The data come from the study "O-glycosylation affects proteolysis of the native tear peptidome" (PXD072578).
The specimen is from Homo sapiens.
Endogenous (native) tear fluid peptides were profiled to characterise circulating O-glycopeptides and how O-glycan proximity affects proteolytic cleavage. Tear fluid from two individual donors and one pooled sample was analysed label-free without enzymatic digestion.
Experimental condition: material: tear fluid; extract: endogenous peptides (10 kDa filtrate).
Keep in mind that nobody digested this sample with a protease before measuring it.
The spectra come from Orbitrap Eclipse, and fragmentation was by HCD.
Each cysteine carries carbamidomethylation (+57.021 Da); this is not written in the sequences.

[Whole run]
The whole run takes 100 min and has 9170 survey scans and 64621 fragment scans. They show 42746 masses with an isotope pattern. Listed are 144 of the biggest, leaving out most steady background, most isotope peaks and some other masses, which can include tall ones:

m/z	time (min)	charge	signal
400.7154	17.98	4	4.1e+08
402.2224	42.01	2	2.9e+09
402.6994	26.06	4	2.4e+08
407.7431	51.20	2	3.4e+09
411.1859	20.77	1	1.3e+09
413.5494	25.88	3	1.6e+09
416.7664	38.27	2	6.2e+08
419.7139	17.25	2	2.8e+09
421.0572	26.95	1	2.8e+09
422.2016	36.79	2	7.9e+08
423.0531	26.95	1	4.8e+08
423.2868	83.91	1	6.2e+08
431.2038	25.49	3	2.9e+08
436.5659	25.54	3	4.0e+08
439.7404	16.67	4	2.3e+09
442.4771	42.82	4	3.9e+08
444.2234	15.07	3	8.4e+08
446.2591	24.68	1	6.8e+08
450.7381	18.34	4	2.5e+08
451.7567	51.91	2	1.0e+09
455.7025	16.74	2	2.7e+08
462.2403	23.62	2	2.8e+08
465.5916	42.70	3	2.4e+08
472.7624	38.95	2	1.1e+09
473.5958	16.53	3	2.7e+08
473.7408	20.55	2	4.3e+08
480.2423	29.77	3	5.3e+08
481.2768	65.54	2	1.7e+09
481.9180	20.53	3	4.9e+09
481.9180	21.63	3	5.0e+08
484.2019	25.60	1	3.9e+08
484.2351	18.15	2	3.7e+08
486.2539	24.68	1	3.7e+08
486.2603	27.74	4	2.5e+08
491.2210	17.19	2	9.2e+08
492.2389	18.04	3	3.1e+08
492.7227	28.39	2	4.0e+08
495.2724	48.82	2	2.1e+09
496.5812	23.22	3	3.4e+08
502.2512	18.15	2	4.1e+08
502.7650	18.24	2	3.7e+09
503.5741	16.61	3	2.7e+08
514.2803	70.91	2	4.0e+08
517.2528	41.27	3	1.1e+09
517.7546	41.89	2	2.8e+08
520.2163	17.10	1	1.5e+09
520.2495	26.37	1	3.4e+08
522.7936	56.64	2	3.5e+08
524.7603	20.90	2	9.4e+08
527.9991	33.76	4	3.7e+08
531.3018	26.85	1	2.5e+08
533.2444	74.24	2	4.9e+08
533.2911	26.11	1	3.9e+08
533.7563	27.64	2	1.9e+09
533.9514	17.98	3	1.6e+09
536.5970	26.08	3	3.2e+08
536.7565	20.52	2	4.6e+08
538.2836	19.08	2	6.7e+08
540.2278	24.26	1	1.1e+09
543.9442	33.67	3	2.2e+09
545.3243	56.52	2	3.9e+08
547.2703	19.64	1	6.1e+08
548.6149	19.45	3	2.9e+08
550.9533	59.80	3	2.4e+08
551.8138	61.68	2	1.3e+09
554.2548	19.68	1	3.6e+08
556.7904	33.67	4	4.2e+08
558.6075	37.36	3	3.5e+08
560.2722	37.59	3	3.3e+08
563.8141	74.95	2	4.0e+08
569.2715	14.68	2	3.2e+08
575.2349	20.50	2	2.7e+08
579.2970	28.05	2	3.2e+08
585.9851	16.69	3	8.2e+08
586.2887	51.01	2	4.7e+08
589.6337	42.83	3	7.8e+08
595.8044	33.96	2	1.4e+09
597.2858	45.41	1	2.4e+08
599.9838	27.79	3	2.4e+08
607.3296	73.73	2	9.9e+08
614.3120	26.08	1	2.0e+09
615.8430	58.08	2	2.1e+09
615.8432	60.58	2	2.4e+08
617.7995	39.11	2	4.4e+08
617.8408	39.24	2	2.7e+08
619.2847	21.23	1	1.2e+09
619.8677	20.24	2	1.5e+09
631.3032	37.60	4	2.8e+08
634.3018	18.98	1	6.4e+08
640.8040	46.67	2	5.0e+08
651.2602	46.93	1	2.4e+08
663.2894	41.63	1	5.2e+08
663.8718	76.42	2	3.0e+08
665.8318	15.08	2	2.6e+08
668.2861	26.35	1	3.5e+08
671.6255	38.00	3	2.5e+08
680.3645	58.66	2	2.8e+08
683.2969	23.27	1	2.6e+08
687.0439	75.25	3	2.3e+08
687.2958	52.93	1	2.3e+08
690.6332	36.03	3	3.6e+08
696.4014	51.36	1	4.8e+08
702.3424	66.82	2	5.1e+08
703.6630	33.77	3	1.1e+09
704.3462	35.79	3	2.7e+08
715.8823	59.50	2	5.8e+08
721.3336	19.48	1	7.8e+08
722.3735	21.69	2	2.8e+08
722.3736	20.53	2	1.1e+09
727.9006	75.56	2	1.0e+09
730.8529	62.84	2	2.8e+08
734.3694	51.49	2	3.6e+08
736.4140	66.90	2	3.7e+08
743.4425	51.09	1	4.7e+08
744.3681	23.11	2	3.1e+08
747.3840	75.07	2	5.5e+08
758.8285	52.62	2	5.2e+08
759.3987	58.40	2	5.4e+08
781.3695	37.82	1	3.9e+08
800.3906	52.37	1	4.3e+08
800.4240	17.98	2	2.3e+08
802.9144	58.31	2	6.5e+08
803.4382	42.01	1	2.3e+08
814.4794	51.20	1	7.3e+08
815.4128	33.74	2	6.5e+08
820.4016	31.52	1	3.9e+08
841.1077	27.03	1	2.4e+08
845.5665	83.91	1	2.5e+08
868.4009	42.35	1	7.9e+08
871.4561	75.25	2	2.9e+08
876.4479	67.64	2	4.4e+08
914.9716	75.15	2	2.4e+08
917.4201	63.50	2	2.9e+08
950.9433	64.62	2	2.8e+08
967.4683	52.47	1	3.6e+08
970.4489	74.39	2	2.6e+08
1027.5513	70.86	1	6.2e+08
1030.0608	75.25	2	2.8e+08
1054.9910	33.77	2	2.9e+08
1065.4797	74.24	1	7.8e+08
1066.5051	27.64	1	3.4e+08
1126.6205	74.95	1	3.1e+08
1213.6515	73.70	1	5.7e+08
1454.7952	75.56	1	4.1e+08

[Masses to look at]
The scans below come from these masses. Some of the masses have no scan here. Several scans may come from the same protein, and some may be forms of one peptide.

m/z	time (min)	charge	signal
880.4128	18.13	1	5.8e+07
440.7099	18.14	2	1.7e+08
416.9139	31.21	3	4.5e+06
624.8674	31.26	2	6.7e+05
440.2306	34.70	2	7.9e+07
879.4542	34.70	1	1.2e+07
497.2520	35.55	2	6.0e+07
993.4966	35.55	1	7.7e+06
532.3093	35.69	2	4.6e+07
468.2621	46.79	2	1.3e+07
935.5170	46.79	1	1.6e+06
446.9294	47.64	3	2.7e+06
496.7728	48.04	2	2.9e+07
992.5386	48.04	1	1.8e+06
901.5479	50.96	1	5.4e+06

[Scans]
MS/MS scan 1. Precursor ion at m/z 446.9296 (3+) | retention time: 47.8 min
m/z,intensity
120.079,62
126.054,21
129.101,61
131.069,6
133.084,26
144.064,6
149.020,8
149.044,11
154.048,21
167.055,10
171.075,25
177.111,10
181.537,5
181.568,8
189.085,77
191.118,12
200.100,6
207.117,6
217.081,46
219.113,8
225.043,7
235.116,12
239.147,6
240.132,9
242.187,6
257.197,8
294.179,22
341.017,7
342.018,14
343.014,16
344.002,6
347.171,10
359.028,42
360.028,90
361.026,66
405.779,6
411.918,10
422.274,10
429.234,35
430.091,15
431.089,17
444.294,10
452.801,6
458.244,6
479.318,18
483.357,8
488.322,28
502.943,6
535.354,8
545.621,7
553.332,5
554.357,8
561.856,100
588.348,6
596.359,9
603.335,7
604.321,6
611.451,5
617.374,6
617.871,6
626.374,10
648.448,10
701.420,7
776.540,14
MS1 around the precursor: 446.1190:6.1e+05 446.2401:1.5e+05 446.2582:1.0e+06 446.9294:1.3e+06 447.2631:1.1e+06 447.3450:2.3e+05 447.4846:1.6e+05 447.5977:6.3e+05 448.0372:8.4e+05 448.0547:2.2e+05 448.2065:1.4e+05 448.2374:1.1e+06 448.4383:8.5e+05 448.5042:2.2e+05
Suggested sequence: SEFAQKLLKKF
Probability correct: 99%
Lower-ranked matches: none found
Source protein: Extracellular glycoprotein lacritin (LACRT, Q9GZZ8)
Peak identities:
120.079 → immonium F
189.085 → a2
217.081 → b2
294.179 → y2
347.171 → internal FAQ
422.274 → y3
444.294 → y7-NH3²⁺
452.801 → y7²⁺
488.322 → y8²⁺
535.354 → y4
553.332 → y9-NH3²⁺
561.856 → y9²⁺
617.374 → y10-H2O²⁺
617.871 → y10-NH3²⁺
626.374 → y10²⁺
648.448 → y5
776.540 → y6

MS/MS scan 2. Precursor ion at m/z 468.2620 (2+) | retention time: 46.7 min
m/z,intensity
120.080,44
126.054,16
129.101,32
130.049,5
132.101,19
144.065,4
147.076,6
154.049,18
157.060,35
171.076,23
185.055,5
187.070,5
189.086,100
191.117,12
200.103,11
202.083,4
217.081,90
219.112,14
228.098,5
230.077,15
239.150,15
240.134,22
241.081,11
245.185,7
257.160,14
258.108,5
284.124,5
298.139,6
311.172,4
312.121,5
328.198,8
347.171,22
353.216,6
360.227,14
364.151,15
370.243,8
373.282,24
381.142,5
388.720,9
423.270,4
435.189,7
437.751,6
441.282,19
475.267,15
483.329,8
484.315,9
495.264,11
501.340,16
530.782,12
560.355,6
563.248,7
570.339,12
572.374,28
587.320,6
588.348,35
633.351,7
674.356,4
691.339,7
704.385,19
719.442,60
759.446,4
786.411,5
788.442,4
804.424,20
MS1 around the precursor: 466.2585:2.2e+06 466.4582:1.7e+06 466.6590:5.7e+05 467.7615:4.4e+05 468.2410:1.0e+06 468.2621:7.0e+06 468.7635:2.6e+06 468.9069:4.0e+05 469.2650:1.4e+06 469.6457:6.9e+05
Against scan 1, the neutral mass is about 403.26 Da lighter. Shared peaks include scan 1's b2. Moved by the same mass, divided by the ion's charge: scan 1's y4 to 132.101 (y1 here), y5 to 245.185 (y2 here), y6 to 373.282 (y3 here), y9²⁺ to 360.227 (y6²⁺ here).
Suggested sequence: SEFAQKLL
Probability correct: 99%
Lower-ranked matches: none found
Source protein: Extracellular glycoprotein lacritin (LACRT, Q9GZZ8)
Peak identities:
120.080 → immonium F
132.101 → y1
189.086 → a2
191.117 → internal FA-CO
200.103 → internal AQ
217.081 → b2
219.112 → internal FA
245.185 → y2
257.160 → internal QK
328.198 → internal AQK
347.171 → internal FAQ
360.227 → y6²⁺
364.151 → b3
370.243 → internal QKL
373.282 → y3
435.189 → b4
441.282 → internal AQKL
475.267 → internal FAQK
483.329 → y4-H2O
484.315 → y4-NH3
501.340 → y4
563.248 → b5
572.374 → y5
691.339 → b6
719.442 → y6
786.411 → b7-H2O
804.424 → b7

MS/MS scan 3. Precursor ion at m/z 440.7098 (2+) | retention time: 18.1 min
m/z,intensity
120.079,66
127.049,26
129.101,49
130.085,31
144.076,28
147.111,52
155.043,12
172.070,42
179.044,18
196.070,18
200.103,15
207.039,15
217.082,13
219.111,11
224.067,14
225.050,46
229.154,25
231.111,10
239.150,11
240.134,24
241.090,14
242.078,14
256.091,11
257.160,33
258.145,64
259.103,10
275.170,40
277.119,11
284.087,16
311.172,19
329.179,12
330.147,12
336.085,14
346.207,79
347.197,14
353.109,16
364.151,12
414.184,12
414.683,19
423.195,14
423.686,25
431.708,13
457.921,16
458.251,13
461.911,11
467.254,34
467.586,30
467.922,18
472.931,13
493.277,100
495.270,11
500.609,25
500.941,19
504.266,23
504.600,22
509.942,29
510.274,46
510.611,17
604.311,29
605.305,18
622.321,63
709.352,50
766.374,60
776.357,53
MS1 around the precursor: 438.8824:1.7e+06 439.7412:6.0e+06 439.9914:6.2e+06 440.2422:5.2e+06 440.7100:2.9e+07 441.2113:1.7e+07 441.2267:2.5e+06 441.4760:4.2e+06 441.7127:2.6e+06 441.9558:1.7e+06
Suggested sequence: NGSEFAQK
Probability correct: 99%
Lower-ranked matches: none found
Source protein: Extracellular glycoprotein lacritin (LACRT, Q9GZZ8)
Peak identities:
120.079 → immonium F
129.101 → y1-H2O
130.085 → y1-NH3
144.076 → a2
147.111 → y1
155.043 → b2-NH3
172.070 → b2
200.103 → internal AQ
217.082 → internal SE
219.111 → internal FA
231.111 → a3
241.090 → b3-H2O
242.078 → b3-NH3
257.160 → y2-H2O
258.145 → y2-NH3
259.103 → b3
275.170 → y2
277.119 → internal EF
329.179 → y3-NH3
346.207 → y3
364.151 → internal SEF
431.708 → p-H2O²⁺
493.277 → y4
604.311 → y5-H2O
622.321 → y5
709.352 → y6
766.374 → y7

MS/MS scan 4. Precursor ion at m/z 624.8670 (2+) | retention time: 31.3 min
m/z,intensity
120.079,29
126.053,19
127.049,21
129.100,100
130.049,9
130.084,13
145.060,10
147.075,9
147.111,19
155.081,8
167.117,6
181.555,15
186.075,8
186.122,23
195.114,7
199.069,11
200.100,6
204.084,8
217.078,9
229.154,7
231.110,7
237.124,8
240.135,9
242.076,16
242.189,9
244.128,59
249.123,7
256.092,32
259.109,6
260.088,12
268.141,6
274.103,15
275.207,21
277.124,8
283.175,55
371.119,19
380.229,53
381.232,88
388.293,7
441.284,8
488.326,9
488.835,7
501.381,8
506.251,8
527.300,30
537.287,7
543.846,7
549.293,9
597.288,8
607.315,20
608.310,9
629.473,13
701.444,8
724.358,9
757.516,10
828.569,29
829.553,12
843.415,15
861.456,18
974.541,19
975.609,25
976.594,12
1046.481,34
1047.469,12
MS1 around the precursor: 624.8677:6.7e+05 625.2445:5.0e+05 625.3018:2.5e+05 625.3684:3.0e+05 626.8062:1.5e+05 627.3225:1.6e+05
Suggested sequence: GSEFAQKLLKK
Probability correct: 99%
Lower-ranked matches: none found
Source protein: Extracellular glycoprotein lacritin (LACRT, Q9GZZ8)
Peak identities:
120.079 → immonium F
127.049 → b2-H2O
130.084 → y1-NH3
145.060 → b2
147.111 → y1
256.092 → b3-H2O
274.103 → b3
275.207 → y2
388.293 → y3
441.284 → internal AQKL
488.326 → y8²⁺
501.381 → y4
543.846 → y9-H2O²⁺
629.473 → y5
757.516 → y6
828.569 → y7
861.456 → b8
974.541 → b9

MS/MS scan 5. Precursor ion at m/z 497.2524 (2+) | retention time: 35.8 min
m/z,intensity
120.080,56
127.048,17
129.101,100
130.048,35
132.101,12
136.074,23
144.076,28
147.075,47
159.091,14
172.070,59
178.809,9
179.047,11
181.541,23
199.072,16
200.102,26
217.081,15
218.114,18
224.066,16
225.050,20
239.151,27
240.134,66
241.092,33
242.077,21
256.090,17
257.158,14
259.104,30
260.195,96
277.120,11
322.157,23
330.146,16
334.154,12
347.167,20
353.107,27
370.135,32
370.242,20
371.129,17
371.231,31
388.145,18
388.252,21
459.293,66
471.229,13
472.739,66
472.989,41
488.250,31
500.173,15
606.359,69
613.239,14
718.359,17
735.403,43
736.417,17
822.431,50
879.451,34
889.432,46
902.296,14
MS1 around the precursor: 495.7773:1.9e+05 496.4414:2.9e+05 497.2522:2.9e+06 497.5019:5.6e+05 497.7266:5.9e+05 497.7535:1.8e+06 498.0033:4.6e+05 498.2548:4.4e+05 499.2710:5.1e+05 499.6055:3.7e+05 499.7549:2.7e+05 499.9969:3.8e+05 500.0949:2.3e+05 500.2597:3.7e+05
Relative to scan 3, this peptide measures about 113.09 Da heavier. Shared peaks include that scan's b2 and b3. Shifted by that mass: that scan's y1 to 260.195 (y2 here), y2 to 388.252 (y3 here), y3 to 459.293 (y4 here), y4 to 606.359 (y5 here), y5 to 735.403 (y6 here).
Suggested sequence: NGSEFAQKL
Probability correct: 99%
Lower-ranked matches: none found
Source protein: Extracellular glycoprotein lacritin (LACRT, Q9GZZ8)
Peak identities:
120.080 → immonium F
132.101 → y1
144.076 → a2
172.070 → b2
199.072 → internal SE-H2O
200.102 → internal AQ
217.081 → internal SE
241.092 → b3-H2O
242.077 → b3-NH3
257.158 → internal QK
259.104 → b3
260.195 → y2
347.167 → internal FAQ
370.135 → b4-H2O
370.242 → y3-H2O
371.231 → y3-NH3
388.145 → b4
388.252 → y3
459.293 → y4
488.250 → p-H2O²⁺
606.359 → y5
735.403 → y6
822.431 → y7
879.451 → y8

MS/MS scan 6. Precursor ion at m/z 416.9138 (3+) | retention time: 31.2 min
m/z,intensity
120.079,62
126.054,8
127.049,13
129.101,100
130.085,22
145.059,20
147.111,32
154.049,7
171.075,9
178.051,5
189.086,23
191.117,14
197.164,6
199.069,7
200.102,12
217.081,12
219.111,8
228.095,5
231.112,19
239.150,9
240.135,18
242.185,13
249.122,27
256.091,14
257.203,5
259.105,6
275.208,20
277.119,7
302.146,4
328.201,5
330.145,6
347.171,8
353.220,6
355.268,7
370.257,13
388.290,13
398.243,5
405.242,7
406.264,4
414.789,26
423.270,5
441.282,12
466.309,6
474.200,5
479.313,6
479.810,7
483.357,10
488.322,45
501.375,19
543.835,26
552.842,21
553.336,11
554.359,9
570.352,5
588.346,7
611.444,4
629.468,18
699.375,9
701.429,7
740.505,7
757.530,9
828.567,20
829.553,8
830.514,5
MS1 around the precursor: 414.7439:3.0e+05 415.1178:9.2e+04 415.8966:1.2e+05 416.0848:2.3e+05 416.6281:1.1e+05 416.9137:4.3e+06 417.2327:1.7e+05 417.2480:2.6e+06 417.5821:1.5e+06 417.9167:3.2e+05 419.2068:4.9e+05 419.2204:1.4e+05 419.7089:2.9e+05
The same neutral mass as scan 4, in a different charge state and at about the same time. Shared peaks include scan 4's y1, y2, y3, y4, y5, y6, y7 and y8²⁺.
Suggested sequence: GSEFAQKLLKK
Probability correct: 99%
Lower-ranked matches: none found
Source protein: Extracellular glycoprotein lacritin (LACRT, Q9GZZ8)
Peak identities:
120.079 → immonium F
127.049 → b2-H2O
129.101 → y1-H2O
130.085 → y1-NH3
145.059 → b2
147.111 → y1
189.086 → internal SE-CO
191.117 → internal FA-CO
199.069 → internal SE-H2O
200.102 → internal AQ
217.081 → internal SE
219.111 → internal FA
242.185 → internal KL
249.122 → internal EF-CO
256.091 → b3-H2O
259.105 → internal EF-H2O
275.208 → y2
277.119 → internal EF
347.171 → internal FAQ
355.268 → internal KLL
388.290 → y3
414.789 → y7²⁺
441.282 → internal AQKL
474.200 → b5-H2O
479.810 → y8-NH3²⁺
488.322 → y8²⁺
501.375 → y4
543.835 → y9-H2O²⁺
552.842 → y9²⁺
629.468 → y5
740.505 → y6-NH3
757.530 → y6
828.567 → y7

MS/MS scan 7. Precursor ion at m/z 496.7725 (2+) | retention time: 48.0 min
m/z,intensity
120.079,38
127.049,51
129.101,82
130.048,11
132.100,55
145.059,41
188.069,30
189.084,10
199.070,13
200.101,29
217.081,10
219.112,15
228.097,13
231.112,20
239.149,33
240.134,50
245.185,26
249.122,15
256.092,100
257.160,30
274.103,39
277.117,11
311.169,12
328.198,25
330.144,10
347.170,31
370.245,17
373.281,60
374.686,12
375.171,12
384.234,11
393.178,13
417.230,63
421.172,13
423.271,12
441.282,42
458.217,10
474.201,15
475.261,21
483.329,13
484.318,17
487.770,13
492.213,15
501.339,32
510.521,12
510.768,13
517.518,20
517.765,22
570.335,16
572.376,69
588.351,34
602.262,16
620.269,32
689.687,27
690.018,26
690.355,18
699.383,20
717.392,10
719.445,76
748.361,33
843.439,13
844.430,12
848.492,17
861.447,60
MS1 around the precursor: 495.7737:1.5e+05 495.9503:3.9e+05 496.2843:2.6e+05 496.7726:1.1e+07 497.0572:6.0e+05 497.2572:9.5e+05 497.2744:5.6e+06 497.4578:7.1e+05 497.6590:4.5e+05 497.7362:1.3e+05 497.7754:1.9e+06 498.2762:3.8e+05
Compared with scan 2, this peptide measures about 57.02 Da heavier. Recurring here: that scan's y1, y2, y3, y4, y5 and y6. Shifted by that mass: that scan's b2 to 274.103 (b3 here), b3 to 421.172 (b4 here), b4 to 492.213 (b5 here), b5 to 620.269 (b6 here), b6 to 748.361 (b7 here).
Suggested sequence: GSEFAQKLL
Probability correct: 99%
Lower-ranked matches: none found
Source protein: Extracellular glycoprotein lacritin (LACRT, Q9GZZ8)
Peak identities:
120.079 → immonium F
127.049 → b2-H2O
132.100 → y1
145.059 → b2
199.070 → internal SE-H2O
200.101 → internal AQ
217.081 → internal SE
219.112 → internal FA
245.185 → y2
249.122 → internal EF-CO
256.092 → b3-H2O
257.160 → internal QK
274.103 → b3
277.117 → internal EF
328.198 → internal AQK
347.170 → internal FAQ
370.245 → internal QKL
373.281 → y3
374.686 → b7²⁺
393.178 → a4
421.172 → b4
441.282 → internal AQKL
474.201 → b5-H2O
483.329 → y4-H2O
484.318 → y4-NH3
487.770 → p-H2O²⁺
492.213 → b5
501.339 → y4
572.376 → y5
602.262 → b6-H2O
620.269 → b6
719.445 → y6
748.361 → b7
843.439 → b8-H2O
844.430 → b8-NH3
848.492 → y7
861.447 → b8

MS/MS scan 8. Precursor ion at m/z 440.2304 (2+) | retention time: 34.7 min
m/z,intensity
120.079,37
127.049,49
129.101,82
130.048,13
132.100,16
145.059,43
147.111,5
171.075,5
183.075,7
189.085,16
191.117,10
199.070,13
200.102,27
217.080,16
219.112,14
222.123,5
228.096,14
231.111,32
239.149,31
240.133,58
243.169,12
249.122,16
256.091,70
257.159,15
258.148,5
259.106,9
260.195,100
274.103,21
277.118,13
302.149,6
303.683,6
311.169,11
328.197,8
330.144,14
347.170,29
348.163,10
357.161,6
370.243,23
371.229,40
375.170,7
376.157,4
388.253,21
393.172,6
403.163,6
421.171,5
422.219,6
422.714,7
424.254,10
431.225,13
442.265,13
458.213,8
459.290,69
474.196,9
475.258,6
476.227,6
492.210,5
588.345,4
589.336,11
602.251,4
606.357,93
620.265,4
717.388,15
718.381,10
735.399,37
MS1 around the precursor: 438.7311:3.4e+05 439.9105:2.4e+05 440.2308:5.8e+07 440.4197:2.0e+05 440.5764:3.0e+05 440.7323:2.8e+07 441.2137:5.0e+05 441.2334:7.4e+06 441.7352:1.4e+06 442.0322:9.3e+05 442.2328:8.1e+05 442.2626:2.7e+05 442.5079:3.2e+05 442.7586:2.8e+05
Against scan 7, the neutral mass is about 113.08 Da lighter. The peaks in common include scan 7's b2, b3, b4, b5, b6 and y1. Shifted by that mass: that scan's y3 to 260.195 (y2 here), y4 to 388.253 (y3 here), y5 to 459.290 (y4 here), y6 to 606.357 (y5 here), y7 to 735.399 (y6 here).
Suggested sequence: GSEFAQKL
Probability correct: 99%
Lower-ranked matches: none found
Source protein: Extracellular glycoprotein lacritin (LACRT, Q9GZZ8)
Peak identities:
120.079 → immonium F
127.049 → b2-H2O
132.100 → y1
145.059 → b2
189.085 → internal SE-CO
191.117 → internal FA-CO
199.070 → internal SE-H2O
200.102 → internal AQ
217.080 → internal SE
219.112 → internal FA
243.169 → y2-NH3
249.122 → internal EF-CO
256.091 → b3-H2O
257.159 → internal QK
259.106 → internal EF-H2O
260.195 → y2
274.103 → b3
277.118 → internal EF
303.683 → y5²⁺
328.197 → internal AQK
347.170 → internal FAQ
370.243 → y3-H2O
371.229 → y3-NH3
388.253 → y3
393.172 → a4
403.163 → b4-H2O
421.171 → b4
431.225 → p-H2O²⁺
442.265 → y4-NH3
459.290 → y4
474.196 → b5-H2O
492.210 → b5
589.336 → y5-NH3
602.251 → b6-H2O
606.357 → y5
620.265 → b6
717.388 → y6-H2O
735.399 → y6

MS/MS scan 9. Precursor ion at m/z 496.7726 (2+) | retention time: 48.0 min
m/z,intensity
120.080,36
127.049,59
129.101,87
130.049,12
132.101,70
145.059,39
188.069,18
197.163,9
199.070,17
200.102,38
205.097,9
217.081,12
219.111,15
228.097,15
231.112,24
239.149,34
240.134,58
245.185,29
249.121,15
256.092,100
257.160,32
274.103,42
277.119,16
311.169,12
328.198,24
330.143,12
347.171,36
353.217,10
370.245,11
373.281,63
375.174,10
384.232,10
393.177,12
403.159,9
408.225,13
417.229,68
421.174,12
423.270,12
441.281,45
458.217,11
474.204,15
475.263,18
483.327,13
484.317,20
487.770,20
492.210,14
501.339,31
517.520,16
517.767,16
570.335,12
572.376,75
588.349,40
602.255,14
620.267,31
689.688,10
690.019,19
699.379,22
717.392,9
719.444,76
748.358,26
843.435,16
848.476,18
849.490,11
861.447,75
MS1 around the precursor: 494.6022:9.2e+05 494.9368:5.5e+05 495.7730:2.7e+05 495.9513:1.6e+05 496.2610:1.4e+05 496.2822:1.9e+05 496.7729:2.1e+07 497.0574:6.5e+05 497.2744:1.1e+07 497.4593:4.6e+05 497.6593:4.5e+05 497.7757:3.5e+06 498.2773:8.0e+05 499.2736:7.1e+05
The same precursor as scan 7 and at about the same time. Shared peaks include that scan's b8, y1, y2, y3, y4, y5, y6 and y7.
Suggested sequence: GSEFAQKLL
Probability correct: 99%
Lower-ranked matches: none found
Source protein: Extracellular glycoprotein lacritin (LACRT, Q9GZZ8)
Peak identities:
120.080 → immonium F
127.049 → b2-H2O
132.101 → y1
145.059 → b2
199.070 → internal SE-H2O
200.102 → internal AQ
217.081 → internal SE
219.111 → internal FA
245.185 → y2
249.121 → internal EF-CO
256.092 → b3-H2O
257.160 → internal QK
274.103 → b3
277.119 → internal EF
328.198 → internal AQK
347.171 → internal FAQ
370.245 → internal QKL
373.281 → y3
393.177 → a4
403.159 → b4-H2O
421.174 → b4
441.281 → internal AQKL
474.204 → b5-H2O
475.263 → internal FAQK
483.327 → y4-H2O
484.317 → y4-NH3
487.770 → p-H2O²⁺
492.210 → b5
501.339 → y4
572.376 → y5
602.255 → b6-H2O
620.267 → b6
719.444 → y6
748.358 → b7
843.435 → b8-H2O
848.476 → y7
861.447 → b8

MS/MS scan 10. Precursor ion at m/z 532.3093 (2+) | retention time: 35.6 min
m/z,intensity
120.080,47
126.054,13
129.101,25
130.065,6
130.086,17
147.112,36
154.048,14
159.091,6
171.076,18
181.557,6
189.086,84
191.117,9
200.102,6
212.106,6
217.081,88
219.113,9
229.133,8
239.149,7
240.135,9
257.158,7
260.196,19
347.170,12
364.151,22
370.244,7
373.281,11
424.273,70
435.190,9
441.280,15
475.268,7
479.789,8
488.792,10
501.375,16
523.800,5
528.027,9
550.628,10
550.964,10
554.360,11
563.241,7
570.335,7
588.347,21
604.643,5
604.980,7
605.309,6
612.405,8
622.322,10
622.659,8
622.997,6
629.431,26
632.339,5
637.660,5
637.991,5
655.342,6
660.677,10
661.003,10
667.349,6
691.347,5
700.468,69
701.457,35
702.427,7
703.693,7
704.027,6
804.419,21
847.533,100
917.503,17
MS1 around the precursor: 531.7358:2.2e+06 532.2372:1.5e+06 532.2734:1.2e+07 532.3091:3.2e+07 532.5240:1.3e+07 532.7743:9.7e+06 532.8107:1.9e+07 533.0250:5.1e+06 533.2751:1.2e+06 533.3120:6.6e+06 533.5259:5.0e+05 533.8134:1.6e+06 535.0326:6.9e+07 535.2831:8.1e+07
Compared with scan 2, the neutral mass is about 128.09 Da heavier. Recurring here: scan 2's b2, b3, b4, b5, b6 and b7. Moved by the same mass: that scan's y1 to 260.196 (y2 here), y2 to 373.281 (y3 here), y3 to 501.375 (y4 here), y4 to 629.431 (y5 here), y5 to 700.468 (y6 here).
Suggested sequence: SEFAQKLLK
Probability correct: 99%
Lower-ranked matches: none found
Source protein: Extracellular glycoprotein lacritin (LACRT, Q9GZZ8)
Peak identities:
120.080 → immonium F
129.101 → y1-H2O
130.086 → y1-NH3
147.112 → y1
189.086 → a2
191.117 → internal FA-CO
200.102 → internal AQ
217.081 → b2
219.113 → internal FA
257.158 → internal QK
260.196 → y2
347.170 → internal FAQ
364.151 → b3
370.244 → internal QKL
373.281 → y3
424.273 → y7²⁺
435.190 → b4
441.280 → internal AQKL
475.268 → internal FAQK
479.789 → y8-H2O²⁺
488.792 → y8²⁺
501.375 → y4
523.800 → p-NH3²⁺
563.241 → b5
612.405 → y5-NH3
629.431 → y5
691.347 → b6
700.468 → y6
804.419 → b7
847.533 → y7
917.503 → b8

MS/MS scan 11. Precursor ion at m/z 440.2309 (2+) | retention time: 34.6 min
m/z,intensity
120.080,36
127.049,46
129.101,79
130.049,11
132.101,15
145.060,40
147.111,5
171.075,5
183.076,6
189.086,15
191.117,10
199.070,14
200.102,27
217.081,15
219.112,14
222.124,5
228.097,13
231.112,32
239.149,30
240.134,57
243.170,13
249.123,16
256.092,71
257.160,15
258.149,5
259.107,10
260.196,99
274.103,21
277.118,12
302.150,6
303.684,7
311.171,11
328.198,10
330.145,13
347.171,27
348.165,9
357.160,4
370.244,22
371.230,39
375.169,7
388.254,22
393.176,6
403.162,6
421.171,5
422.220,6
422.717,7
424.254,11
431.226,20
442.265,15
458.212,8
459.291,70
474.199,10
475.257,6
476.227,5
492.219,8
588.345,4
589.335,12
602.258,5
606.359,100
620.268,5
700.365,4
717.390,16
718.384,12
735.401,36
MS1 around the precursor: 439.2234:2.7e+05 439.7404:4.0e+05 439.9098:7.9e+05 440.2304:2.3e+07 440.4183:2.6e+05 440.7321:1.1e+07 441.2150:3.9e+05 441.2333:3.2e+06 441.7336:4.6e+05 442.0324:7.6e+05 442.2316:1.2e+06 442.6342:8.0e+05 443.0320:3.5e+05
The same precursor as scan 8 and at about the same time. Recurring here: scan 8's b6, y1, y2, y3, y4, y5, y5²⁺ and y6.
Suggested sequence: GSEFAQKL
Probability correct: 99%
Lower-ranked matches: none found
Source protein: Extracellular glycoprotein lacritin (LACRT, Q9GZZ8)
Peak identities:
120.080 → immonium F
127.049 → b2-H2O
132.101 → y1
145.060 → b2
189.086 → internal SE-CO
191.117 → internal FA-CO
199.070 → internal SE-H2O
200.102 → internal AQ
217.081 → internal SE
219.112 → internal FA
243.170 → y2-NH3
249.123 → internal EF-CO
256.092 → b3-H2O
257.160 → internal QK
259.107 → internal EF-H2O
260.196 → y2
274.103 → b3
277.118 → internal EF
303.684 → y5²⁺
328.198 → internal AQK
347.171 → internal FAQ
370.244 → y3-H2O
371.230 → y3-NH3
388.254 → y3
393.176 → a4
403.162 → b4-H2O
421.171 → b4
431.226 → p-H2O²⁺
442.265 → y4-NH3
459.291 → y4
474.199 → b5-H2O
589.335 → y5-NH3
602.258 → b6-H2O
606.359 → y5
620.268 → b6
717.390 → y6-H2O
735.401 → y6

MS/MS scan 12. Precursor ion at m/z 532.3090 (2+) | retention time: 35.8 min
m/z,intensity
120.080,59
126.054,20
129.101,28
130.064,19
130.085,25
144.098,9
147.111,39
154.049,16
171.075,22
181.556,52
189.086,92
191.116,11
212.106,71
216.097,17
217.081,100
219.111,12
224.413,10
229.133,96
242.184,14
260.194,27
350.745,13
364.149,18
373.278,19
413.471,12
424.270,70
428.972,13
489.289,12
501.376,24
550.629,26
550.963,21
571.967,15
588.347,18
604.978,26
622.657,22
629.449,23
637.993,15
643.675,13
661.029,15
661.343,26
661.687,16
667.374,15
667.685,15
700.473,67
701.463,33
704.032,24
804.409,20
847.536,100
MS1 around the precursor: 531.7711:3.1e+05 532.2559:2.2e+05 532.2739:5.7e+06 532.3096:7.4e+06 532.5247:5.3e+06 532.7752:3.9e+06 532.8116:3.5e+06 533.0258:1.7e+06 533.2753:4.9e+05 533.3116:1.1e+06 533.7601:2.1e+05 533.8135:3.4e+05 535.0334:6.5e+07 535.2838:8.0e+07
The same precursor as scan 10 and at about the same time. Shared peaks include that scan's b3, y1, y2, y3, y4, y6, y7 and y7²⁺.
Suggested sequence: SEFAQKLLK
Probability correct: 99%
Lower-ranked matches: none found
Source protein: Extracellular glycoprotein lacritin (LACRT, Q9GZZ8)
Peak identities:
120.080 → immonium F
129.101 → y1-H2O
130.085 → y1-NH3
147.111 → y1
189.086 → a2
191.116 → internal FA-CO
217.081 → b2
219.111 → internal FA
242.184 → y2-H2O
260.194 → y2
350.745 → y6²⁺
364.149 → b3
373.278 → y3
424.270 → y7²⁺
501.376 → y4
700.473 → y6
847.536 → y7

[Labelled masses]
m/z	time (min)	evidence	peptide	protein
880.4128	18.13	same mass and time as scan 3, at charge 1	NGSEFAQK	LACRT
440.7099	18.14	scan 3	NGSEFAQK	LACRT
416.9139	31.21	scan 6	GSEFAQKLLKK	LACRT
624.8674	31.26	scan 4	GSEFAQKLLKK	LACRT
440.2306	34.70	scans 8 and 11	GSEFAQKL	LACRT
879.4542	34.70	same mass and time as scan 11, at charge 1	GSEFAQKL	LACRT
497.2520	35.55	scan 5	NGSEFAQKL	LACRT
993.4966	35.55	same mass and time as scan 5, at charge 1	NGSEFAQKL	LACRT
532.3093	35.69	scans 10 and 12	SEFAQKLLK	LACRT
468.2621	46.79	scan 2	SEFAQKLL	LACRT
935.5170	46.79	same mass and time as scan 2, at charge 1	SEFAQKLL	LACRT
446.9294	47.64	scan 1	SEFAQKLLKKF	LACRT
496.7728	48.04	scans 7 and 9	GSEFAQKLL	LACRT
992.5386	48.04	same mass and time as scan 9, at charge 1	GSEFAQKLL	LACRT
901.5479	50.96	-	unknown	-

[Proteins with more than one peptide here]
- Scans 1, 2, 3, 4, 5, 6, 7, 8, 9, 10, 11 and 12: 8 peptides of Extracellular glycoprotein lacritin (LACRT, Q9GZZ8). These scans cover residues 119-131 of its 138 residues.